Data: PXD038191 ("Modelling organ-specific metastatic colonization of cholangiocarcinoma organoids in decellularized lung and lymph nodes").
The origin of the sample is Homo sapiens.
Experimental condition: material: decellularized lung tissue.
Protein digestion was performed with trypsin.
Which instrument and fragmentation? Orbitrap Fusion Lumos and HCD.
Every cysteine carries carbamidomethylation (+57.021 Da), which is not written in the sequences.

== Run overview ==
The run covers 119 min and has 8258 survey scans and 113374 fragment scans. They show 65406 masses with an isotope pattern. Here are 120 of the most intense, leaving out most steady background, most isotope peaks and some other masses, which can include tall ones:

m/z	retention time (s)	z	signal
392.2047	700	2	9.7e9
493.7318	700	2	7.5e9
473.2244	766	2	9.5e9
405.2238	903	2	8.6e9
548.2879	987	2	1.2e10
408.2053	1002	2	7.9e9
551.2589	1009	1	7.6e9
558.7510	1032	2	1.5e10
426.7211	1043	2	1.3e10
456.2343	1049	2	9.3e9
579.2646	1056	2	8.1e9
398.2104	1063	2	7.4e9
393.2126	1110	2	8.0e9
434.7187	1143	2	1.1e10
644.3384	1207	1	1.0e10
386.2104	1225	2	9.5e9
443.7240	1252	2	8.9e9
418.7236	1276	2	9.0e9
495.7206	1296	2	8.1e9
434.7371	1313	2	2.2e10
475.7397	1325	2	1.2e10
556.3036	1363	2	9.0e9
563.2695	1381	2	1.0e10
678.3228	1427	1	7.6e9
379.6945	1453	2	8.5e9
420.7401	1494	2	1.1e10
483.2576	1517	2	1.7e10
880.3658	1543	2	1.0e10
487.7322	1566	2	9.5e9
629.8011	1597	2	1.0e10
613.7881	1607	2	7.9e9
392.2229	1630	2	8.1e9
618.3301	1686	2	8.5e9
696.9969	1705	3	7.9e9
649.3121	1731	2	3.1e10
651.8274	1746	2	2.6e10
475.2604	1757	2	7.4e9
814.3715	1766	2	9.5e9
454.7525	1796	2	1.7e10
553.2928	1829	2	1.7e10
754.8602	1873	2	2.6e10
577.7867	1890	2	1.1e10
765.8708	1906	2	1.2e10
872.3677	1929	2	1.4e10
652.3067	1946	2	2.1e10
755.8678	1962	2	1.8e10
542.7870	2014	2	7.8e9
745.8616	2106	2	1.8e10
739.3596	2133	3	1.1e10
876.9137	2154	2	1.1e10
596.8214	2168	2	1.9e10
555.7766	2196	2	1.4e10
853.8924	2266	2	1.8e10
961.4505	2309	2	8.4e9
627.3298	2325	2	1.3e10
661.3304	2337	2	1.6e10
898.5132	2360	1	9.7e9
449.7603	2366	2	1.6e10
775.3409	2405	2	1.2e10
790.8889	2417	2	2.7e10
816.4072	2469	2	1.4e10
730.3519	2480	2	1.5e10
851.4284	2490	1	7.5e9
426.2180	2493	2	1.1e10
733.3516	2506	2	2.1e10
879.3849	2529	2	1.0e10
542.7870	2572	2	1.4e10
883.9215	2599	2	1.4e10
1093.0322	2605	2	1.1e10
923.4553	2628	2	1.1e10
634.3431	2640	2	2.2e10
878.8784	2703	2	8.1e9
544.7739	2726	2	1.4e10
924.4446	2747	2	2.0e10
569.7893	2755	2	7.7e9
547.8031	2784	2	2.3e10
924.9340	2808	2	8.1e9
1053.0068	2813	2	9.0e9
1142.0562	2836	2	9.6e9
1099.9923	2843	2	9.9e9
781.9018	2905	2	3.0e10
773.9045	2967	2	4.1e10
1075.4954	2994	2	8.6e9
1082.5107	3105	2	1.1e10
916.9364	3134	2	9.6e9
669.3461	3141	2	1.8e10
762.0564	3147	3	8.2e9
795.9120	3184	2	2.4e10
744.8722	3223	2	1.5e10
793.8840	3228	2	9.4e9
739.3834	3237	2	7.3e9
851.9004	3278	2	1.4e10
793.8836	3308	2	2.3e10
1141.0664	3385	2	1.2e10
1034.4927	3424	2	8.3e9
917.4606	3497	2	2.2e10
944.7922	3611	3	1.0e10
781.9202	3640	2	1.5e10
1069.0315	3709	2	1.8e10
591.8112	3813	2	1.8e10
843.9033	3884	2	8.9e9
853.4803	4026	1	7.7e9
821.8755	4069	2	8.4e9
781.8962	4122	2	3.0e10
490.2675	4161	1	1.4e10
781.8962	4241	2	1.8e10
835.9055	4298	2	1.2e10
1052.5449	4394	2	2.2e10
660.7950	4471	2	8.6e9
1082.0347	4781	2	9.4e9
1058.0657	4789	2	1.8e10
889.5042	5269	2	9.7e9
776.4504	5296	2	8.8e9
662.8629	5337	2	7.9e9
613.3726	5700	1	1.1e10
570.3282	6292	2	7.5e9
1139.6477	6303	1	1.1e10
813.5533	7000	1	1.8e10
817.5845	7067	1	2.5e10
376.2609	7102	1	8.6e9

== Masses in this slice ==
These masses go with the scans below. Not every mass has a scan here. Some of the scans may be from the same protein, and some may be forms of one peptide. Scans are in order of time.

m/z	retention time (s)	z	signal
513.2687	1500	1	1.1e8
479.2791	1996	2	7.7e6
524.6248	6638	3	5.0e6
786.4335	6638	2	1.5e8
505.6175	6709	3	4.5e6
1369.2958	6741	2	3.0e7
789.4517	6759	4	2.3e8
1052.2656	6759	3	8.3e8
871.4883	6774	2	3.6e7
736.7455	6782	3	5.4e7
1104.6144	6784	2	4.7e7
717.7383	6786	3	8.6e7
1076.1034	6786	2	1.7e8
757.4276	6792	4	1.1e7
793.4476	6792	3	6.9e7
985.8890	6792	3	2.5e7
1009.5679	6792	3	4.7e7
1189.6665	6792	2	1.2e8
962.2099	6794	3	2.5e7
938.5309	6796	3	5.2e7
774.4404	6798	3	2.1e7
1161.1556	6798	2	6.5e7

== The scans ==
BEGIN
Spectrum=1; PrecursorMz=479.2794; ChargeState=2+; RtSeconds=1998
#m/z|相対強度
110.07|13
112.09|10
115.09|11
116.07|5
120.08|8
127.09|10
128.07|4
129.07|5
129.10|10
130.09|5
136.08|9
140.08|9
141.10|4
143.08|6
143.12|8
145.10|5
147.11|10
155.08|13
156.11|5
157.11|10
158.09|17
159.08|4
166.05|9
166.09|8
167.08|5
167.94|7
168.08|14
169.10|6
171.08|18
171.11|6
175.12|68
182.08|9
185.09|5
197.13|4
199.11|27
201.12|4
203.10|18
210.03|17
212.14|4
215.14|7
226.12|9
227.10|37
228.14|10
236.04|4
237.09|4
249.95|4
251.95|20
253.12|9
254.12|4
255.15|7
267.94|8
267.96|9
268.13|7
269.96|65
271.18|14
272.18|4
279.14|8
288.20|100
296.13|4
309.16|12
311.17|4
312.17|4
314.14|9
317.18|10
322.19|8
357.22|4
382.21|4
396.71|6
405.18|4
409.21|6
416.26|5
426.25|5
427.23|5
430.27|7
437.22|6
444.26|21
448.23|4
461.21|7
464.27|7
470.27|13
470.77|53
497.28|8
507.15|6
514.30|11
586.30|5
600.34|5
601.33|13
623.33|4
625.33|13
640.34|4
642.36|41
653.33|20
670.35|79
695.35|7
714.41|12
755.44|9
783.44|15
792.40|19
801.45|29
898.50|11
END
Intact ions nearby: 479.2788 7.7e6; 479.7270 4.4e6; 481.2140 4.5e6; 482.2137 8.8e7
Identified fragments:
* 175.12 = y(1)
* 288.20 = y(2)
* 514.30 = y(4)
* 601.33 = y(5)
* 714.41 = y(6)
* 801.45 = y(7)
* 357.22 = b(3)
* 444.26 = b(4)
* 670.35 = b(6)
* 783.44 = b(7)
* 157.11 = y(1)-H2O
* 158.09 = y(1)-NH3
* 271.18 = y(2)-NH3
* 497.28 = y(4)-NH3
* 426.25 = b(4)-H2O
* 427.23 = b(4)-NH3
* 653.33 = b(6)-NH3
* 416.26 = a(4)
* 642.36 = a(6)
* 755.44 = a(7)
* 470.27 = prec-H2O^2
* 470.77 = prec-NH3^2
* 296.13 = int(SPE-H2O)
* 314.14 = int(SPE)
* 112.09 = immonium R-NH3
Putative peptide: RSLSPELR (very high)

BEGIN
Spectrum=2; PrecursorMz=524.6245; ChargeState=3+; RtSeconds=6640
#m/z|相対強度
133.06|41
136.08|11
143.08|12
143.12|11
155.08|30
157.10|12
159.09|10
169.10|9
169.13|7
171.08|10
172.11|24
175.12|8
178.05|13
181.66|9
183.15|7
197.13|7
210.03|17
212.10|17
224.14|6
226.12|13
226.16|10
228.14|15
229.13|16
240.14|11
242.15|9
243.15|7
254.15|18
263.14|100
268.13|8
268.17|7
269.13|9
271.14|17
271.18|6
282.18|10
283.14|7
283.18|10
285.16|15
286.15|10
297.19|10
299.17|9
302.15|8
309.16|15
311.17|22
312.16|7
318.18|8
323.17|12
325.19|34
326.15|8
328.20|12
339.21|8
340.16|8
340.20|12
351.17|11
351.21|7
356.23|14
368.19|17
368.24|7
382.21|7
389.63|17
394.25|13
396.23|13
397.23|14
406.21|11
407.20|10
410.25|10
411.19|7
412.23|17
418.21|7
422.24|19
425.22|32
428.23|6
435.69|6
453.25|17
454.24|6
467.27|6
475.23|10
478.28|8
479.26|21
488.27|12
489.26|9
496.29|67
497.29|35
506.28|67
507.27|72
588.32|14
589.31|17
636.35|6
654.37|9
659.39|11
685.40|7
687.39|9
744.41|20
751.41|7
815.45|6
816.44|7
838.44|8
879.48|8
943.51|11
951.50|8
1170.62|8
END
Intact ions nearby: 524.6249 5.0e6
Identified fragments:
* 133.06 = y(2)
* 143.08 = b(2)
* 271.14 = b(3)
* 418.21 = b(4)
* 475.23 = b(5)
* 588.32 = b(6)
* 687.39 = b(7)
* 744.41 = b(8)
* 815.45 = b(9)
* 943.51 = b(11)
* 1170.62 = b(14)
* 243.15 = a(3)
* 659.39 = a(7)
Putative peptide: AAQFGLVGAAGLGGLGVGG (high)

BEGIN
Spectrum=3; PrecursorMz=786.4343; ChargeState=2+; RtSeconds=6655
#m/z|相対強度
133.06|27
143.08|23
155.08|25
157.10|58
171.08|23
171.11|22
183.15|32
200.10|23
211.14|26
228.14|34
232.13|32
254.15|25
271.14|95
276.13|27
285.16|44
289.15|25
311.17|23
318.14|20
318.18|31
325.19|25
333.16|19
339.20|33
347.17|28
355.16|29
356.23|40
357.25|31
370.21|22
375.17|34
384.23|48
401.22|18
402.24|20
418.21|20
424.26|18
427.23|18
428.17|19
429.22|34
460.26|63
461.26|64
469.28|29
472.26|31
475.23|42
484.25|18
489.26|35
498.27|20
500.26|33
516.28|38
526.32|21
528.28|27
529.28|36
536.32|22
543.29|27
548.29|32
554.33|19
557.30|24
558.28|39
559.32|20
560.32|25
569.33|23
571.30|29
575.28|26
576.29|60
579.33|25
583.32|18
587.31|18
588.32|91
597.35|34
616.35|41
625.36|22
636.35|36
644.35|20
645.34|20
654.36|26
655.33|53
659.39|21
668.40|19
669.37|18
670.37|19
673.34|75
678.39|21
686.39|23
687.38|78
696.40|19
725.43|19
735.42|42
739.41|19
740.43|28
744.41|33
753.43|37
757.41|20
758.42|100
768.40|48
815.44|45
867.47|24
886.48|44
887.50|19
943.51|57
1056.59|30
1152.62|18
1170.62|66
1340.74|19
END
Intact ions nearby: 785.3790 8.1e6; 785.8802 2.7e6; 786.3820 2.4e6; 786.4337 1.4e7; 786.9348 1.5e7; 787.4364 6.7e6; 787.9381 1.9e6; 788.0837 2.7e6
Same neutral mass as scan 2, at another charge and at about the same time. The peaks in common include scan 2's b(5), b(6), b(7), b(8), b(9), b(11), b(14) and y(2).
Identified fragments:
* 133.06 = y(2)
* 232.13 = y(3)
* 289.15 = y(4)
* 402.24 = y(5)
* 516.28 = y(7)
* 686.39 = y(9)
* 757.41 = y(10)
* 143.08 = b(2)
* 271.14 = b(3)
* 418.21 = b(4)
* 475.23 = b(5)
* 588.32 = b(6)
* 687.38 = b(7)
* 744.41 = b(8)
* 815.44 = b(9)
* 886.48 = b(10)
* 943.51 = b(11)
* 1056.59 = b(12)
* 1170.62 = b(14)
* 1340.74 = b(16)
* 571.30 = b(6)-NH3
* 669.37 = b(7)-H2O
* 1152.62 = b(14)-H2O
* 560.32 = a(6)
* 659.39 = a(7)
* 200.10 = int(GAA)
* 228.14 = int(VGA)
* 285.16 = int(GLGG)
* 318.18 = int(FGL)
* 333.16 = int(QFG)
* 347.17 = int(AQF)
Putative peptide: AAQFGLVGAAGLGGLGVGG (very high)

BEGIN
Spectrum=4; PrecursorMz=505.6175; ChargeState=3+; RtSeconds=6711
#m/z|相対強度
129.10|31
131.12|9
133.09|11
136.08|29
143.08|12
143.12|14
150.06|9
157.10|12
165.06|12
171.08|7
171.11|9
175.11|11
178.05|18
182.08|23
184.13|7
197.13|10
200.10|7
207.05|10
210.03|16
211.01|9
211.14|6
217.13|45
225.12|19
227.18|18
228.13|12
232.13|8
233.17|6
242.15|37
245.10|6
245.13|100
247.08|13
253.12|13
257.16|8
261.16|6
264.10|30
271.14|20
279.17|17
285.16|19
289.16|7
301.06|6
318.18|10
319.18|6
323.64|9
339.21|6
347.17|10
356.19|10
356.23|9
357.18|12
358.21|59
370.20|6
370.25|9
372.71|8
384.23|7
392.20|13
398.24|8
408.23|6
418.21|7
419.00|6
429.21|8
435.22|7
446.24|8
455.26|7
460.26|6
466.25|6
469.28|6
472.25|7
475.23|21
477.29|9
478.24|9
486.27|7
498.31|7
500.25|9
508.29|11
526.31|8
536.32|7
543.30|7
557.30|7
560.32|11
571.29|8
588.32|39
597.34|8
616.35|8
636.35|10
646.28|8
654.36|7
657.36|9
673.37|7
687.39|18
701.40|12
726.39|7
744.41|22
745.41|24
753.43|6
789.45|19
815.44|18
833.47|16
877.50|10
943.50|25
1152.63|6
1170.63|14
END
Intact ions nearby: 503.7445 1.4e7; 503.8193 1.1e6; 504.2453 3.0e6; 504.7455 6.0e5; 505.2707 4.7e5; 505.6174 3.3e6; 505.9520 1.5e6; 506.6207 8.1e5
Compared with scan 2, the neutral mass is about 57.02 Da lighter. Recurring here: scan 2's b(4), b(5), b(6), b(7), b(8), b(9), b(11) and b(14).
Identified fragments:
* 175.11 = y(2)
* 232.13 = y(3)
* 143.08 = b(2)
* 271.14 = b(3)
* 418.21 = b(4)
* 475.23 = b(5)
* 588.32 = b(6)
* 687.39 = b(7)
* 744.41 = b(8)
* 815.44 = b(9)
* 943.50 = b(11)
* 1170.63 = b(14)
* 157.10 = y(2)-H2O
* 571.29 = b(6)-NH3
* 726.39 = b(8)-H2O
* 1152.63 = b(14)-H2O
* 560.32 = a(6)
Putative peptide: AAQFGLVGAAGLGGLGVG (very high)

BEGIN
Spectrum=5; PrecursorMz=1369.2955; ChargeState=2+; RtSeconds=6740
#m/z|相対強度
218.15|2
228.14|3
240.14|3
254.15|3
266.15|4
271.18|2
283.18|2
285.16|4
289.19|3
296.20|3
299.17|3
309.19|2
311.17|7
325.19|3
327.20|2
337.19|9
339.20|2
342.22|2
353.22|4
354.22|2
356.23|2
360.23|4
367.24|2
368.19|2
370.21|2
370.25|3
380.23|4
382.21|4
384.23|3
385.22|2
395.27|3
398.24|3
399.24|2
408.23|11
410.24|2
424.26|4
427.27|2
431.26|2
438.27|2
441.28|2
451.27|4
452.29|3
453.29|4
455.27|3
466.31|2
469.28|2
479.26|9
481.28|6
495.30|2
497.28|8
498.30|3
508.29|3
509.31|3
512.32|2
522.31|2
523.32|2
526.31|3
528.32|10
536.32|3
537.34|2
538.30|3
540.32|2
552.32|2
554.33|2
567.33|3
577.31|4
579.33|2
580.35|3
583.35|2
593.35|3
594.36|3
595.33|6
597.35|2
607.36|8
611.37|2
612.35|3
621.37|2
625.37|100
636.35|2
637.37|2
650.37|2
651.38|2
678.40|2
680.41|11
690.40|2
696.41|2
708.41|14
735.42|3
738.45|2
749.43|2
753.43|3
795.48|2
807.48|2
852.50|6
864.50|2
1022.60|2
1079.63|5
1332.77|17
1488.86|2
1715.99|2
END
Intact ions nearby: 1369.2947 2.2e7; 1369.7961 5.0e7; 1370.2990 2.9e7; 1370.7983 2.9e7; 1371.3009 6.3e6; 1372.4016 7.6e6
Identified fragments:
* 218.15 = y(2)
* 289.19 = y(3)
* 360.23 = y(4)
* 431.26 = y(5)
* 528.32 = y(6)
* 625.37 = y(7)
* 738.45 = y(8)
* 795.48 = y(9)
* 852.50 = y(10)
* 1332.77 = y(16)
* 1488.86 = y(18)
* 327.20 = b(4)
* 398.24 = b(5)
* 469.28 = b(6)
* 696.41 = b(9)
* 753.43 = b(10)
* 1022.60 = b(13)
* 1079.63 = b(14)
* 1715.99 = b(22)
* 271.18 = y(3)-H2O
* 342.22 = y(4)-H2O
* 309.19 = b(4)-H2O
* 380.23 = b(5)-H2O
* 451.27 = b(6)-H2O
* 508.29 = b(7)-H2O
* 621.37 = b(8)-H2O
* 678.40 = b(9)-H2O
* 735.42 = b(10)-H2O
* 370.25 = a(5)
* 441.28 = a(6)
* 228.14 = int(VGA)
* 240.14 = int(PAA)
* 254.15 = int(GVP)
* 266.15 = int(PPA)
* 285.16 = int(GLGG)
* 299.17 = int(VGAA)
* 311.17 = int(GVPG)
* 325.19 = int(GGIP)
* 337.19 = int(PPAA)
* 353.22 = int(VPGV)
* 367.24 = int(LGVP)
* 368.19 = int(PGVGG)
* 382.21 = int(PAAAA)
* 408.23 = int(PPAAA)
* 479.26 = int(PPAAAA)
* 481.28 = int(PGVGGL)
Putative peptide: GLVGAAGLGGLGVGGLGVPGVGGLGGIPPAAAAK (very high)

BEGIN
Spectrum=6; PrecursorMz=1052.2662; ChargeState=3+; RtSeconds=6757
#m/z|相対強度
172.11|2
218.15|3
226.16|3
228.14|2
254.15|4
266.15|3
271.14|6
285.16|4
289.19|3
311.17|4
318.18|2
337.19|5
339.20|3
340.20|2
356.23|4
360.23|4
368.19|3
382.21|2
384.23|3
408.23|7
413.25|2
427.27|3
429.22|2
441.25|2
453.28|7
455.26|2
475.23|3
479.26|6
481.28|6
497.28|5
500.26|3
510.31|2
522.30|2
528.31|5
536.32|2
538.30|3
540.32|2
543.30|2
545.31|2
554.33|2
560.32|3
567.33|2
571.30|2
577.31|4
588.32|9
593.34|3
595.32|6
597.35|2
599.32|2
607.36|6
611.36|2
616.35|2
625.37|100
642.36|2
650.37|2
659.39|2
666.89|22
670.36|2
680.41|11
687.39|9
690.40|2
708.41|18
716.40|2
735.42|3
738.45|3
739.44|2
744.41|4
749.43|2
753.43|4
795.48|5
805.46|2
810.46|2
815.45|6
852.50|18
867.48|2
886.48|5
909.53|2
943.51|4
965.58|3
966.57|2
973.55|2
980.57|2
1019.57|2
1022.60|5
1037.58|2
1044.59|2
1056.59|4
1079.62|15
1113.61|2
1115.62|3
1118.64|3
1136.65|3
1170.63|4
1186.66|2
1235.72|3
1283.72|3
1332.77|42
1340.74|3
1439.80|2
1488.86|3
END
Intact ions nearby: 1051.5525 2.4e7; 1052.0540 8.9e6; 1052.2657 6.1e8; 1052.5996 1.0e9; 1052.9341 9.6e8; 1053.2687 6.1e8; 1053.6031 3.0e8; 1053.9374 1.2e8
Compared with scan 5, the neutral mass is about 417.20 Da heavier. Shared peaks include scan 5's y(4), y(6), y(7), y(8), y(9), y(10), y(16) and y(18). Moved by the same mass: scan 5's b(4) to 744.41 (b(8) here), b(5) to 815.45 (b(9) here), b(6) to 886.48 (b(10) here), b(9) to 1113.61 (b(13) here), b(10) to 1170.63 (b(14) here).
Identified fragments:
* 218.15 = y(2)
* 289.19 = y(3)
* 360.23 = y(4)
* 528.31 = y(6)
* 625.37 = y(7)
* 738.45 = y(8)
* 795.48 = y(9)
* 852.50 = y(10)
* 965.58 = y(11)
* 1022.60 = y(12)
* 1079.62 = y(13)
* 540.32 = y(13)^2
* 1235.72 = y(15)
* 1332.77 = y(16)
* 666.89 = y(16)^2
* 1488.86 = y(18)
* 271.14 = b(3)
* 475.23 = b(5)
* 588.32 = b(6)
* 687.39 = b(7)
* 744.41 = b(8)
* 815.45 = b(9)
* 886.48 = b(10)
* 943.51 = b(11)
* 1056.59 = b(12)
* 1113.61 = b(13)
* 1170.63 = b(14)
* 1283.72 = b(15)
* 1340.74 = b(16)
* 1439.80 = b(17)
* 670.36 = b(7)-NH3
* 560.32 = a(6)
* 659.39 = a(7)
* 228.14 = int(VGA)
* 254.15 = int(GVP)
* 266.15 = int(PPA)
* 285.16 = int(GLGG)
* 311.17 = int(GVPG)
* 318.18 = int(FGL)
* 337.19 = int(PPAA)
* 368.19 = int(PGVGG)
* 382.21 = int(PAAAA)
* 408.23 = int(PPAAA)
* 479.26 = int(PPAAAA)
* 481.28 = int(PGVGGL)
Putative peptide: AAQFGLVGAAGLGGLGVGGLGVPGVGGLGGIPPAAAAK (very high)

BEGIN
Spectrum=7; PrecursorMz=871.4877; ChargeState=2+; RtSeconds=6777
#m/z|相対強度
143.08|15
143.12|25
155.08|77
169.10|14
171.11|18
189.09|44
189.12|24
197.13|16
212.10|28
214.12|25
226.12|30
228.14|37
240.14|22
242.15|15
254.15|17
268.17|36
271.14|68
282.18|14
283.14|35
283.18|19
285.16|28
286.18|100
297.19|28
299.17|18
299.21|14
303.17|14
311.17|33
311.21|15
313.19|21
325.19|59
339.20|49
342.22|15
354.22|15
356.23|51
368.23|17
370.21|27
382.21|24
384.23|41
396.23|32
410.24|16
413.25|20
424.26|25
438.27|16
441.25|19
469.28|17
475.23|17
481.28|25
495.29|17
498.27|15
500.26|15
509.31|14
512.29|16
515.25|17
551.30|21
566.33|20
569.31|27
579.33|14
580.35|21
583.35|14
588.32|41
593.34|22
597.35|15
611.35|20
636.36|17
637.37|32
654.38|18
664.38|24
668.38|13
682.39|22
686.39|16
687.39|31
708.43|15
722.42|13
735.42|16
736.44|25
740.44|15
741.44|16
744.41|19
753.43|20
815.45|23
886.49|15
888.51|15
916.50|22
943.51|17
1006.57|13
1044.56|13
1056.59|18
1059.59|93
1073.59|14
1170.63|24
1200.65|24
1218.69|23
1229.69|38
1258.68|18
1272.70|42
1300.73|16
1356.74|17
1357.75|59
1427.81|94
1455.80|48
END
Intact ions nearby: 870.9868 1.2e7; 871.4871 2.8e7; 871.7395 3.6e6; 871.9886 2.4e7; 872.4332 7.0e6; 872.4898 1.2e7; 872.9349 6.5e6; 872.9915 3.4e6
Relative to scan 3, this peptide measures about 170.11 Da heavier. Recurring here: that scan's b(6), b(7), b(8), b(9), b(10), b(11), b(12) and b(14). Shifted by that mass: scan 3's y(2) to 303.17 (y(4) here), y(7) to 686.39 (y(9) here).
Identified fragments:
* 189.12 = y(2)
* 303.17 = y(4)
* 686.39 = y(9)
* 143.08 = b(2)
* 271.14 = b(3)
* 475.23 = b(5)
* 588.32 = b(6)
* 687.39 = b(7)
* 744.41 = b(8)
* 815.45 = b(9)
* 886.49 = b(10)
* 943.51 = b(11)
* 1056.59 = b(12)
* 1170.63 = b(14)
* 171.11 = y(2)-H2O
* 228.14 = y(3)-H2O
* 285.16 = y(4)-H2O
Putative peptide: AAQFGLVGAAGLGGLGVGGLG (high)

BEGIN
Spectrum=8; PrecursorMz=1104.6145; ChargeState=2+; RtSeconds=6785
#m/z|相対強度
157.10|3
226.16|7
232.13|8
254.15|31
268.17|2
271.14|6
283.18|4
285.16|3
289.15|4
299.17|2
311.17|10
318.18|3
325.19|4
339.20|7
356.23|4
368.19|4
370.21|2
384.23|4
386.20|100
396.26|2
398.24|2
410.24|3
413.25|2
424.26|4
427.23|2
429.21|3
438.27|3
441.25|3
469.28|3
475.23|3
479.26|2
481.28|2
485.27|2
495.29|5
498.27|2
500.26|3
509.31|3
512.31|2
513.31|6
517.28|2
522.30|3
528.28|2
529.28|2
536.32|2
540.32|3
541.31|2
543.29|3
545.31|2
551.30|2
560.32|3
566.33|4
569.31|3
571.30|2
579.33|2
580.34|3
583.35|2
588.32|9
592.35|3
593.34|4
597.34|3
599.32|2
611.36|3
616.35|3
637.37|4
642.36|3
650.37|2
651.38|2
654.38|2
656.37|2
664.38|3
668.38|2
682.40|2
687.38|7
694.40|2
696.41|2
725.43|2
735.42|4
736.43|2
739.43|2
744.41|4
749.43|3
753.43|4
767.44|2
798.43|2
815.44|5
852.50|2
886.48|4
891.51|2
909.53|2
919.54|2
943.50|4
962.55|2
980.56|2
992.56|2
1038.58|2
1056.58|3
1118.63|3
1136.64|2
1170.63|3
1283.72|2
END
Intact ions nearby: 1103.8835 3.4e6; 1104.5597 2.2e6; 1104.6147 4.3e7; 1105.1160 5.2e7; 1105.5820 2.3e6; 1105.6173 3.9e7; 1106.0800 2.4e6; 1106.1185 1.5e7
Compared with scan 7, the neutral mass is about 466.25 Da heavier. The peaks in common include that scan's b(6), b(7), b(8), b(9), b(10), b(11), b(12) and b(14).
Identified fragments:
* 232.13 = y(3)
* 289.15 = y(4)
* 386.20 = y(5)
* 485.27 = y(6)
* 271.14 = b(3)
* 475.23 = b(5)
* 588.32 = b(6)
* 687.38 = b(7)
* 744.41 = b(8)
* 815.44 = b(9)
* 886.48 = b(10)
* 943.50 = b(11)
* 1056.58 = b(12)
* 1170.63 = b(14)
* 1283.72 = b(15)
* 560.32 = a(6)
* 254.15 = int(GVP)
* 285.16 = int(GLGG)
* 299.17 = int(VGAA)
* 311.17 = int(GVPG)
* 318.18 = int(FGL)
Putative peptide: AAQFGLVGAAGLGGLGVGGLGVPGVGG (very high)

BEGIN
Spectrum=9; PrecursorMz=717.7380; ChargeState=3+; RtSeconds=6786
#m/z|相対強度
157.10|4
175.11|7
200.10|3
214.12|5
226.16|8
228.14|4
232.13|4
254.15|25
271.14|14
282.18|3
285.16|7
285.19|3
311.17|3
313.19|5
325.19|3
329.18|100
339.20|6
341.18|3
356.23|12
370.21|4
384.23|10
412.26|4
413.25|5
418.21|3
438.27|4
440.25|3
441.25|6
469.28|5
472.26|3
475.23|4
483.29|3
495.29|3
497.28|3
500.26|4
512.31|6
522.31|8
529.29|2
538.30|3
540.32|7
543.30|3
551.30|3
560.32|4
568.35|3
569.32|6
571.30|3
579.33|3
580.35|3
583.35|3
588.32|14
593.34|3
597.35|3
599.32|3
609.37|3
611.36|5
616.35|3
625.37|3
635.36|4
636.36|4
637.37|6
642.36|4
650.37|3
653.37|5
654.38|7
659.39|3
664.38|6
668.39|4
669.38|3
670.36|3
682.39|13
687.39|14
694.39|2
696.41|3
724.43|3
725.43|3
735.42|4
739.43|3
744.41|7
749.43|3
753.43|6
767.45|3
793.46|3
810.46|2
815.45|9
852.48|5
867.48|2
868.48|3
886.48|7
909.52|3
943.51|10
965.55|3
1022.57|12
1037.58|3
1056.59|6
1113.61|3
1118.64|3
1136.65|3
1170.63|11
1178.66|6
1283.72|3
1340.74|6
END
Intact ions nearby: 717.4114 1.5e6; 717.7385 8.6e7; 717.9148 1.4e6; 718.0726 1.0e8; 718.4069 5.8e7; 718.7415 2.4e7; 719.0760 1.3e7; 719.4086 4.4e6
Against scan 8, the neutral mass is about 57.02 Da lighter. Recurring here: that scan's b(7), b(8), b(9), b(10), b(11), b(12), b(14) and b(15). Shifted by that mass: scan 8's y(3) to 175.11 (y(2) here), y(4) to 232.13 (y(3) here), y(5) to 329.18 (y(4) here).
Identified fragments:
* 175.11 = y(2)
* 232.13 = y(3)
* 329.18 = y(4)
* 271.14 = b(3)
* 418.21 = b(4)
* 475.23 = b(5)
* 588.32 = b(6)
* 687.39 = b(7)
* 744.41 = b(8)
* 815.45 = b(9)
* 886.48 = b(10)
* 943.51 = b(11)
* 1056.59 = b(12)
* 1113.61 = b(13)
* 1170.63 = b(14)
* 1283.72 = b(15)
* 1340.74 = b(16)
* 157.10 = y(2)-H2O
* 214.12 = y(3)-H2O
* 311.17 = y(4)-H2O
* 669.38 = b(7)-H2O
* 670.36 = b(7)-NH3
* 560.32 = a(6)
* 659.39 = a(7)
* 200.10 = int(GAA)
* 228.14 = int(VGA)
* 254.15 = int(GVP)
* 285.16 = int(GLGG)
* 313.19 = int(AAGL)
Putative peptide: AAQFGLVGAAGLGGLGVGGLGVPGVG (very high)

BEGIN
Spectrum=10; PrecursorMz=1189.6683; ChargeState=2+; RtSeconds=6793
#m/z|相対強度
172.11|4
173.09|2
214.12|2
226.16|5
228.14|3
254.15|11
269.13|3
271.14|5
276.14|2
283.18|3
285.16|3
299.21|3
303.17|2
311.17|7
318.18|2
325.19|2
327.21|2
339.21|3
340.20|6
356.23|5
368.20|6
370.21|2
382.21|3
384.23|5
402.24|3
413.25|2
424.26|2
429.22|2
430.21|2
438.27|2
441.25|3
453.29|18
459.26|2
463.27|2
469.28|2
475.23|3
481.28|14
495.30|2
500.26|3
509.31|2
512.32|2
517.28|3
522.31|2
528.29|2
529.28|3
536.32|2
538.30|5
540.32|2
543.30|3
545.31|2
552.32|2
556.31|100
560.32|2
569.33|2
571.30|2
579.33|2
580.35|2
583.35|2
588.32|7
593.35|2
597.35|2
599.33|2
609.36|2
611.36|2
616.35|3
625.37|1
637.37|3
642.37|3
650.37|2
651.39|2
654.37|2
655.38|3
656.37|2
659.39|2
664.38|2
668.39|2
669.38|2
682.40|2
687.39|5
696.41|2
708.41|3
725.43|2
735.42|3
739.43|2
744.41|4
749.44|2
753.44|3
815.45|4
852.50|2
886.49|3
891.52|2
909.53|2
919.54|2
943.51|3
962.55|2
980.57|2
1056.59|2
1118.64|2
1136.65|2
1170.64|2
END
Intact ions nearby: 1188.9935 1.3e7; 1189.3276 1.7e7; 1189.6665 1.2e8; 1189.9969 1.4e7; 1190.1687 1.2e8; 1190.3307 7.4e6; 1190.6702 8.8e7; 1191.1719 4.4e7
Against scan 8, the neutral mass is about 170.11 Da heavier. The peaks in common include scan 8's b(6), b(7), b(8), b(9), b(10), b(11), b(12) and b(14). Shifted by that mass: that scan's y(3) to 402.24 (y(5) here), y(4) to 459.26 (y(6) here), y(5) to 556.31 (y(7) here), y(6) to 655.38 (y(8) here).
Identified fragments:
* 303.17 = y(4)
* 402.24 = y(5)
* 459.26 = y(6)
* 556.31 = y(7)
* 655.38 = y(8)
* 271.14 = b(3)
* 475.23 = b(5)
* 588.32 = b(6)
* 687.39 = b(7)
* 744.41 = b(8)
* 815.45 = b(9)
* 886.49 = b(10)
* 943.51 = b(11)
* 1056.59 = b(12)
* 1170.64 = b(14)
* 228.14 = y(3)-H2O
* 285.16 = y(4)-H2O
* 669.38 = b(7)-H2O
* 560.32 = a(6)
* 214.12 = int(GVG)
* 254.15 = int(GVP)
* 311.17 = int(GVPG)
* 318.18 = int(FGL)
* 327.21 = int(GLVG)
* 368.20 = int(PGVGG)
* 481.28 = int(PGVGGL)
Putative peptide: AAQFGLVGAAGLGGLGVGGLGVPGVGGLG (very high)

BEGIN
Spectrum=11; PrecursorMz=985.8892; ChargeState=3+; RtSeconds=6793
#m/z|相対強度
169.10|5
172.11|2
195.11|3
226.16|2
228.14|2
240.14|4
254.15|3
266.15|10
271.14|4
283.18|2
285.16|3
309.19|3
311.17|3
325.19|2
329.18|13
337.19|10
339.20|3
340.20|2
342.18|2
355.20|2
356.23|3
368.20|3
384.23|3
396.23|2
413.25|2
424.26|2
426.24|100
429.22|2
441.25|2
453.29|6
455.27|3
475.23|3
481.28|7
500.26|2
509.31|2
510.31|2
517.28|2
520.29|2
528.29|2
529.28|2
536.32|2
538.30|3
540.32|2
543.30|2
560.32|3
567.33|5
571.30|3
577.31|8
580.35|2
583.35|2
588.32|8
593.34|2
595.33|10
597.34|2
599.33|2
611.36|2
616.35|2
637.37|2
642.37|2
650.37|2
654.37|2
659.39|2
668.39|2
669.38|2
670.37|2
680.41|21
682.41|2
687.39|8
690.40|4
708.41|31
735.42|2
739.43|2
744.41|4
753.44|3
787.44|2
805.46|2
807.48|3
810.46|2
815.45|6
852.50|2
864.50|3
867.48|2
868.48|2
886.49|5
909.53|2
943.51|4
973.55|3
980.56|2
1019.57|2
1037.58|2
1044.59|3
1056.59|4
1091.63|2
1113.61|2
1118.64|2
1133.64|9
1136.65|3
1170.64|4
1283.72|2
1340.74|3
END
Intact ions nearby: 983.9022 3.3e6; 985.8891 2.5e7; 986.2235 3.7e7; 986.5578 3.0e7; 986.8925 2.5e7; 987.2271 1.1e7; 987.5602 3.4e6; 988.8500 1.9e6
Against scan 6, the neutral mass is about 199.13 Da lighter. The peaks in common include that scan's b(9), b(10), b(11), b(12), b(13), b(14), b(15) and b(16). Moved by the same mass: that scan's y(6) to 329.18 (y(4) here), y(7) to 426.24 (y(5) here), y(16) to 1133.64 (y(14) here).
Identified fragments:
* 329.18 = y(4)
* 426.24 = y(5)
* 1133.64 = y(14)
* 271.14 = b(3)
* 475.23 = b(5)
* 588.32 = b(6)
* 687.39 = b(7)
* 744.41 = b(8)
* 815.45 = b(9)
* 886.49 = b(10)
* 943.51 = b(11)
* 1056.59 = b(12)
* 1113.61 = b(13)
* 1170.64 = b(14)
* 1283.72 = b(15)
* 1340.74 = b(16)
* 311.17 = y(4)-H2O
* 571.30 = b(6)-NH3
* 669.38 = b(7)-H2O
* 670.37 = b(7)-NH3
* 868.48 = b(10)-H2O
* 560.32 = a(6)
* 169.10 = int(PA)
* 195.11 = int(PP)
* 228.14 = int(VGA)
* 240.14 = int(PAA)
* 254.15 = int(GVP)
* 266.15 = int(PPA)
* 285.16 = int(GLGG)
* 325.19 = int(GGIP)
* 337.19 = int(PPAA)
* 368.20 = int(PGVGG)
* 481.28 = int(PGVGGL)
Putative peptide: AAQFGLVGAAGLGGLGVGGLGVPGVGGLGGIPPAAA (high)

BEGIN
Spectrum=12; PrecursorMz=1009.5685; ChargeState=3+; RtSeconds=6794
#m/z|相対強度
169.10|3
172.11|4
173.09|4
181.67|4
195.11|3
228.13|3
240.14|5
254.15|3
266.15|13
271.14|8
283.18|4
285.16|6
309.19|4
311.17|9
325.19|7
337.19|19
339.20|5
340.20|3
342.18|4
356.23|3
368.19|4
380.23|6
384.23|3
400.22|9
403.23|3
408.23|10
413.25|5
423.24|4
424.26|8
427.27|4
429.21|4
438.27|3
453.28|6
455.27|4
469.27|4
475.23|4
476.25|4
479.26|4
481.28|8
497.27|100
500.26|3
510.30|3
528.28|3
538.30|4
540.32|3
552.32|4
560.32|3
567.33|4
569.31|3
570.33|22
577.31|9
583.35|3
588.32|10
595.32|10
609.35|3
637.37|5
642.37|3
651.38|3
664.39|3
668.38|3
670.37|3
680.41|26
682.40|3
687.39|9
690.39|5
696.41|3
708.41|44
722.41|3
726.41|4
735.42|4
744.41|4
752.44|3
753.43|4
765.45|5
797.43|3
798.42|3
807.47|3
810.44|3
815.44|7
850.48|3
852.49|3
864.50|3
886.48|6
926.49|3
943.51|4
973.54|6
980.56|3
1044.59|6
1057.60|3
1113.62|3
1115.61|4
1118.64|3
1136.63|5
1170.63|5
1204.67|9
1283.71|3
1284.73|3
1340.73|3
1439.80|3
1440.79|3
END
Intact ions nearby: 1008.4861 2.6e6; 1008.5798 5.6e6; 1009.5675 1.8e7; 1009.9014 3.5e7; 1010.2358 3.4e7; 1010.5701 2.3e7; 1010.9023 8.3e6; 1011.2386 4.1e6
Compared with scan 11, this peptide measures about 71.04 Da heavier. The two peak together, so the shorter may have broken off the longer in the ion source. Shared peaks include that scan's b(6), b(7), b(8), b(9), b(10), b(14), b(15) and b(16). Shifted by that mass: that scan's y(4) to 400.22 (y(5) here), y(5) to 497.27 (y(6) here), y(14) to 1204.67 (y(15) here).
Identified fragments:
* 400.22 = y(5)
* 497.27 = y(6)
* 1204.67 = y(15)
* 271.14 = b(3)
* 475.23 = b(5)
* 588.32 = b(6)
* 687.39 = b(7)
* 744.41 = b(8)
* 815.44 = b(9)
* 886.48 = b(10)
* 1170.63 = b(14)
* 1283.71 = b(15)
* 1340.73 = b(16)
* 1439.80 = b(17)
* 285.16 = y(4)-H2O
* 797.43 = b(9)-H2O
* 798.42 = b(9)-NH3
* 560.32 = a(6)
* 228.13 = int(VGA)
* 240.14 = int(PAA)
* 254.15 = int(GVP)
* 266.15 = int(PPA)
* 311.17 = int(GVPG)
* 325.19 = int(GGIP)
* 337.19 = int(PPAA)
* 368.19 = int(PGVGG)
* 408.23 = int(PPAAA)
* 481.28 = int(PGVGGL)
* 1440.79 = b(17)+i
Putative peptide: AAQFGLVGAAGLGGLGVGGLGVPGVGGLGGIPPAAAA (high)

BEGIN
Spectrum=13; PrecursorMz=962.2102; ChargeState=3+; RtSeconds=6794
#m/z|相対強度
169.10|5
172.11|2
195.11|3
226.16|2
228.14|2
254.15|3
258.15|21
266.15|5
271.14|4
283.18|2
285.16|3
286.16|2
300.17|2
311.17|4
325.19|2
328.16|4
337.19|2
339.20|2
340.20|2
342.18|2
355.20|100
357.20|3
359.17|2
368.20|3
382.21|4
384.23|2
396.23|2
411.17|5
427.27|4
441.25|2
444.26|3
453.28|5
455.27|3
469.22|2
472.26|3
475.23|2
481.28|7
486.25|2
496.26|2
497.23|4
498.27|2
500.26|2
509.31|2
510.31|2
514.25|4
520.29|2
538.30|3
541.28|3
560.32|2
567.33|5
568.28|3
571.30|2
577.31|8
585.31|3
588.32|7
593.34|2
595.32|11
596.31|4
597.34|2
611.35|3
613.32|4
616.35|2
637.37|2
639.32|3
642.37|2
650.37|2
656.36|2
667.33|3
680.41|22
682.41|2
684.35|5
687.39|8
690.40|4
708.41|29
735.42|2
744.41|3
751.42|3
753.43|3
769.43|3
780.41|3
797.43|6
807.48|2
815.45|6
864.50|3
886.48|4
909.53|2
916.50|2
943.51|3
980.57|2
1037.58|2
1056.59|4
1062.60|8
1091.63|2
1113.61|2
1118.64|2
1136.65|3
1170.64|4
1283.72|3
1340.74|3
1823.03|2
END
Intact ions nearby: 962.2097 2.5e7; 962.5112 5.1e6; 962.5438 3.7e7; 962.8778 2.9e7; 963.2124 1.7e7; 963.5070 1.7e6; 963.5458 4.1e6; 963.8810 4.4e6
Compared with scan 11, the neutral mass is about 71.04 Da lighter. Recurring here: scan 11's b(9), b(10), b(11), b(12), b(13), b(14), b(15) and b(16). Shifted by that mass: that scan's y(4) to 258.15 (y(3) here), y(5) to 355.20 (y(4) here), y(14) to 1062.60 (y(13) here).
Identified fragments:
* 258.15 = y(3)
* 355.20 = y(4)
* 1062.60 = y(13)
* 271.14 = b(3)
* 475.23 = b(5)
* 588.32 = b(6)
* 687.39 = b(7)
* 744.41 = b(8)
* 815.45 = b(9)
* 886.48 = b(10)
* 943.51 = b(11)
* 1056.59 = b(12)
* 1113.61 = b(13)
* 1170.64 = b(14)
* 1283.72 = b(15)
* 1340.74 = b(16)
* 1823.03 = b(22)
* 337.19 = y(4)-H2O
* 797.43 = b(9)-H2O
* 560.32 = a(6)
* 169.10 = int(PA)
* 195.11 = int(PP)
* 228.14 = int(VGA)
* 254.15 = int(GVP)
* 266.15 = int(PPA)
* 285.16 = int(GLGG)
* 311.17 = int(GVPG)
* 325.19 = int(GGIP)
* 368.20 = int(PGVGG)
* 481.28 = int(PGVGGL)
Putative peptide: AAQFGLVGAAGLGGLGVGGLGVPGVGGLGGIPPAA (high)

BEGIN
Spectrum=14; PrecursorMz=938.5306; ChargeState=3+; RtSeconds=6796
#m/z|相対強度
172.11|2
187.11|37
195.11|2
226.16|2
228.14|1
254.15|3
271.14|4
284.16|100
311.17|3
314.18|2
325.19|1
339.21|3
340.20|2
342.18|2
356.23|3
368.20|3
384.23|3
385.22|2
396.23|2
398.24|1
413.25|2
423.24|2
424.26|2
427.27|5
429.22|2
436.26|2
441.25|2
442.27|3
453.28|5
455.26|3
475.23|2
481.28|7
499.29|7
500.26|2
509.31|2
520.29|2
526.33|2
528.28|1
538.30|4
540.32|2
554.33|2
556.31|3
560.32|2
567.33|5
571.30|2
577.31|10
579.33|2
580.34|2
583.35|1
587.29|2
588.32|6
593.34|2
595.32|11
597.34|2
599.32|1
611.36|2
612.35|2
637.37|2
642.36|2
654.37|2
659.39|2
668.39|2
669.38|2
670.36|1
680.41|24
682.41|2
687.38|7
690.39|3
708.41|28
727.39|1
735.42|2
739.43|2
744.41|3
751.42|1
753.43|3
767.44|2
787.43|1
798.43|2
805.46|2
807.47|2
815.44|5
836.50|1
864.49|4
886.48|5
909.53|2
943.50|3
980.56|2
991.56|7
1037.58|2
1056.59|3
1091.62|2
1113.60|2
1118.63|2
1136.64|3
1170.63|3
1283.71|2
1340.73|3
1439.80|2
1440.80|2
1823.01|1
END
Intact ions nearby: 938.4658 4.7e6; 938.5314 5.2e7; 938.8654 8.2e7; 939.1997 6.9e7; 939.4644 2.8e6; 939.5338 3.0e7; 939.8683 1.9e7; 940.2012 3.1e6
Relative to scan 13, this peptide measures about 71.04 Da lighter. The two peak together, so the shorter may have broken off the longer in the ion source. Shared peaks include scan 13's b(9), b(10), b(11), b(12), b(13), b(14), b(15) and b(16). Shifted by that mass: that scan's y(3) to 187.11 (y(2) here), y(4) to 284.16 (y(3) here), y(13) to 991.56 (y(12) here).
Identified fragments:
* 187.11 = y(2)
* 284.16 = y(3)
* 991.56 = y(12)
* 271.14 = b(3)
* 475.23 = b(5)
* 588.32 = b(6)
* 687.38 = b(7)
* 744.41 = b(8)
* 815.44 = b(9)
* 886.48 = b(10)
* 943.50 = b(11)
* 1056.59 = b(12)
* 1113.60 = b(13)
* 1170.63 = b(14)
* 1283.71 = b(15)
* 1340.73 = b(16)
* 1439.80 = b(17)
* 669.38 = b(7)-H2O
* 670.36 = b(7)-NH3
* 727.39 = b(8)-NH3
* 560.32 = a(6)
* 659.39 = a(7)
* 195.11 = int(PP)
* 228.14 = int(VGA)
* 254.15 = int(GVP)
* 311.17 = int(GVPG)
* 325.19 = int(GGIP)
* 368.20 = int(PGVGG)
* 481.28 = int(PGVGGL)
* 1440.80 = b(17)+i
Putative peptide: AAQFGLVGAAGLGGLGVGGLGVPGVGGLGGIPPA (very high)

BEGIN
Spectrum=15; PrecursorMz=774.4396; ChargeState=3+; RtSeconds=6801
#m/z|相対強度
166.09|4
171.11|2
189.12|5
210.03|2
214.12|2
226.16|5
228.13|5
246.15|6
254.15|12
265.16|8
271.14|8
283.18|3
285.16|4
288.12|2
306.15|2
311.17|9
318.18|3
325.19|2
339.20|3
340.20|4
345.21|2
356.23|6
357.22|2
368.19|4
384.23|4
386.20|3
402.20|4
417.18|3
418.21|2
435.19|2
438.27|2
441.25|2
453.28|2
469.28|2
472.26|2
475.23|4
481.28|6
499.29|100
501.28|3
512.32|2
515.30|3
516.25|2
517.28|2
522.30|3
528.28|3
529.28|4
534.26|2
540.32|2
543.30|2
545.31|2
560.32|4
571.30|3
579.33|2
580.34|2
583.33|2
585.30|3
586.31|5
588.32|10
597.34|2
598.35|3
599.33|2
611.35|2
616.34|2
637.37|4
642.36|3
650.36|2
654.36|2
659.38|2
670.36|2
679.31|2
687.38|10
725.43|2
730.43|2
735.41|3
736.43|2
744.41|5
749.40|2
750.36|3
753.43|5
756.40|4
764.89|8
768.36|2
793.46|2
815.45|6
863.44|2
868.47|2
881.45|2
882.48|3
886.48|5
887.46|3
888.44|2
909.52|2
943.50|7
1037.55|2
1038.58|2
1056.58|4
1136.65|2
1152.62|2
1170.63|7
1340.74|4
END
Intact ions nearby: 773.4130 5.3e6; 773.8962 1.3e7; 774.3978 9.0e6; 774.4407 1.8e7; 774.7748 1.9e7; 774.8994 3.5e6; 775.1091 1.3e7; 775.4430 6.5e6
Compared with scan 10, this peptide measures about 57.03 Da lighter. The peaks in common include that scan's b(6), b(7), b(8), b(9), b(10), b(11), b(12) and b(14). Moved by the same mass: scan 10's y(4) to 246.15 (y(3) here), y(5) to 345.21 (y(4) here), y(7) to 499.29 (y(6) here), y(8) to 598.35 (y(7) here).
Identified fragments:
* 189.12 = y(2)
* 246.15 = y(3)
* 345.21 = y(4)
* 499.29 = y(6)
* 598.35 = y(7)
* 271.14 = b(3)
* 418.21 = b(4)
* 475.23 = b(5)
* 588.32 = b(6)
* 687.38 = b(7)
* 744.41 = b(8)
* 815.45 = b(9)
* 886.48 = b(10)
* 943.50 = b(11)
* 1056.58 = b(12)
* 1170.63 = b(14)
* 1340.74 = b(16)
* 171.11 = y(2)-H2O
* 228.13 = y(3)-H2O
* 571.30 = b(6)-NH3
* 670.36 = b(7)-NH3
* 868.47 = b(10)-H2O
* 1152.62 = b(14)-H2O
* 560.32 = a(6)
* 214.12 = int(GVG)
* 254.15 = int(GVP)
* 285.16 = int(GLGG)
* 311.17 = int(GVPG)
* 318.18 = int(FGL)
* 368.19 = int(PGVGG)
Putative peptide: AAQFGLVGAAGLGGLGVGGLGVPGVGGL (very high)

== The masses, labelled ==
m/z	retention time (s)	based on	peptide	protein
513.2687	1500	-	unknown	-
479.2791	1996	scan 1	RSLSPELR	ELN
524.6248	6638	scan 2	AAQFGLVGAAGLGGLGVGG	ELN
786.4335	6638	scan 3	AAQFGLVGAAGLGGLGVGG	ELN
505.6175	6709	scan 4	AAQFGLVGAAGLGGLGVG	ELN
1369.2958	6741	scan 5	GLVGAAGLGGLGVGGLGVPGVGGLGGIPPAAAAK	ELN
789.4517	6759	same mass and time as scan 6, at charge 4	AAQFGLVGAAGLGGLGVGGLGVPGVGGLGGIPPAAAAK	ELN
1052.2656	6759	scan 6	AAQFGLVGAAGLGGLGVGGLGVPGVGGLGGIPPAAAAK	ELN
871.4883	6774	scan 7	AAQFGLVGAAGLGGLGVGGLG	ELN
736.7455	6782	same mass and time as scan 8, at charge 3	AAQFGLVGAAGLGGLGVGGLGVPGVGG	ELN
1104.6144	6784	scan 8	AAQFGLVGAAGLGGLGVGGLGVPGVGG	ELN
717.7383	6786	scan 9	AAQFGLVGAAGLGGLGVGGLGVPGVG	ELN
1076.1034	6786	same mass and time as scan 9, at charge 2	AAQFGLVGAAGLGGLGVGGLGVPGVG	ELN
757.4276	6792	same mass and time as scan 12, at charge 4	AAQFGLVGAAGLGGLGVGGLGVPGVGGLGGIPPAAAA	ELN
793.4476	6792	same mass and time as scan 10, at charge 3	AAQFGLVGAAGLGGLGVGGLGVPGVGGLG	ELN
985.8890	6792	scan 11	AAQFGLVGAAGLGGLGVGGLGVPGVGGLGGIPPAAA	ELN
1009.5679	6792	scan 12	AAQFGLVGAAGLGGLGVGGLGVPGVGGLGGIPPAAAA	ELN
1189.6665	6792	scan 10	AAQFGLVGAAGLGGLGVGGLGVPGVGGLG	ELN
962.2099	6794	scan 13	AAQFGLVGAAGLGGLGVGGLGVPGVGGLGGIPPAA	ELN
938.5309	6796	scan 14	AAQFGLVGAAGLGGLGVGGLGVPGVGGLGGIPPA	ELN
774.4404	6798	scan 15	AAQFGLVGAAGLGGLGVGGLGVPGVGGL	ELN
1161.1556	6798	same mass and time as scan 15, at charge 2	AAQFGLVGAAGLGGLGVGGLGVPGVGGL	ELN

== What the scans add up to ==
- Scans 1, 2, 3, 4, 5, 6, 7, 8, 9, 10, 11, 12, 13, 14 and 15: 14 peptides of Elastin (ELN, P15502). These scans cover residues 619-626 and 698-735 of its 786 residues.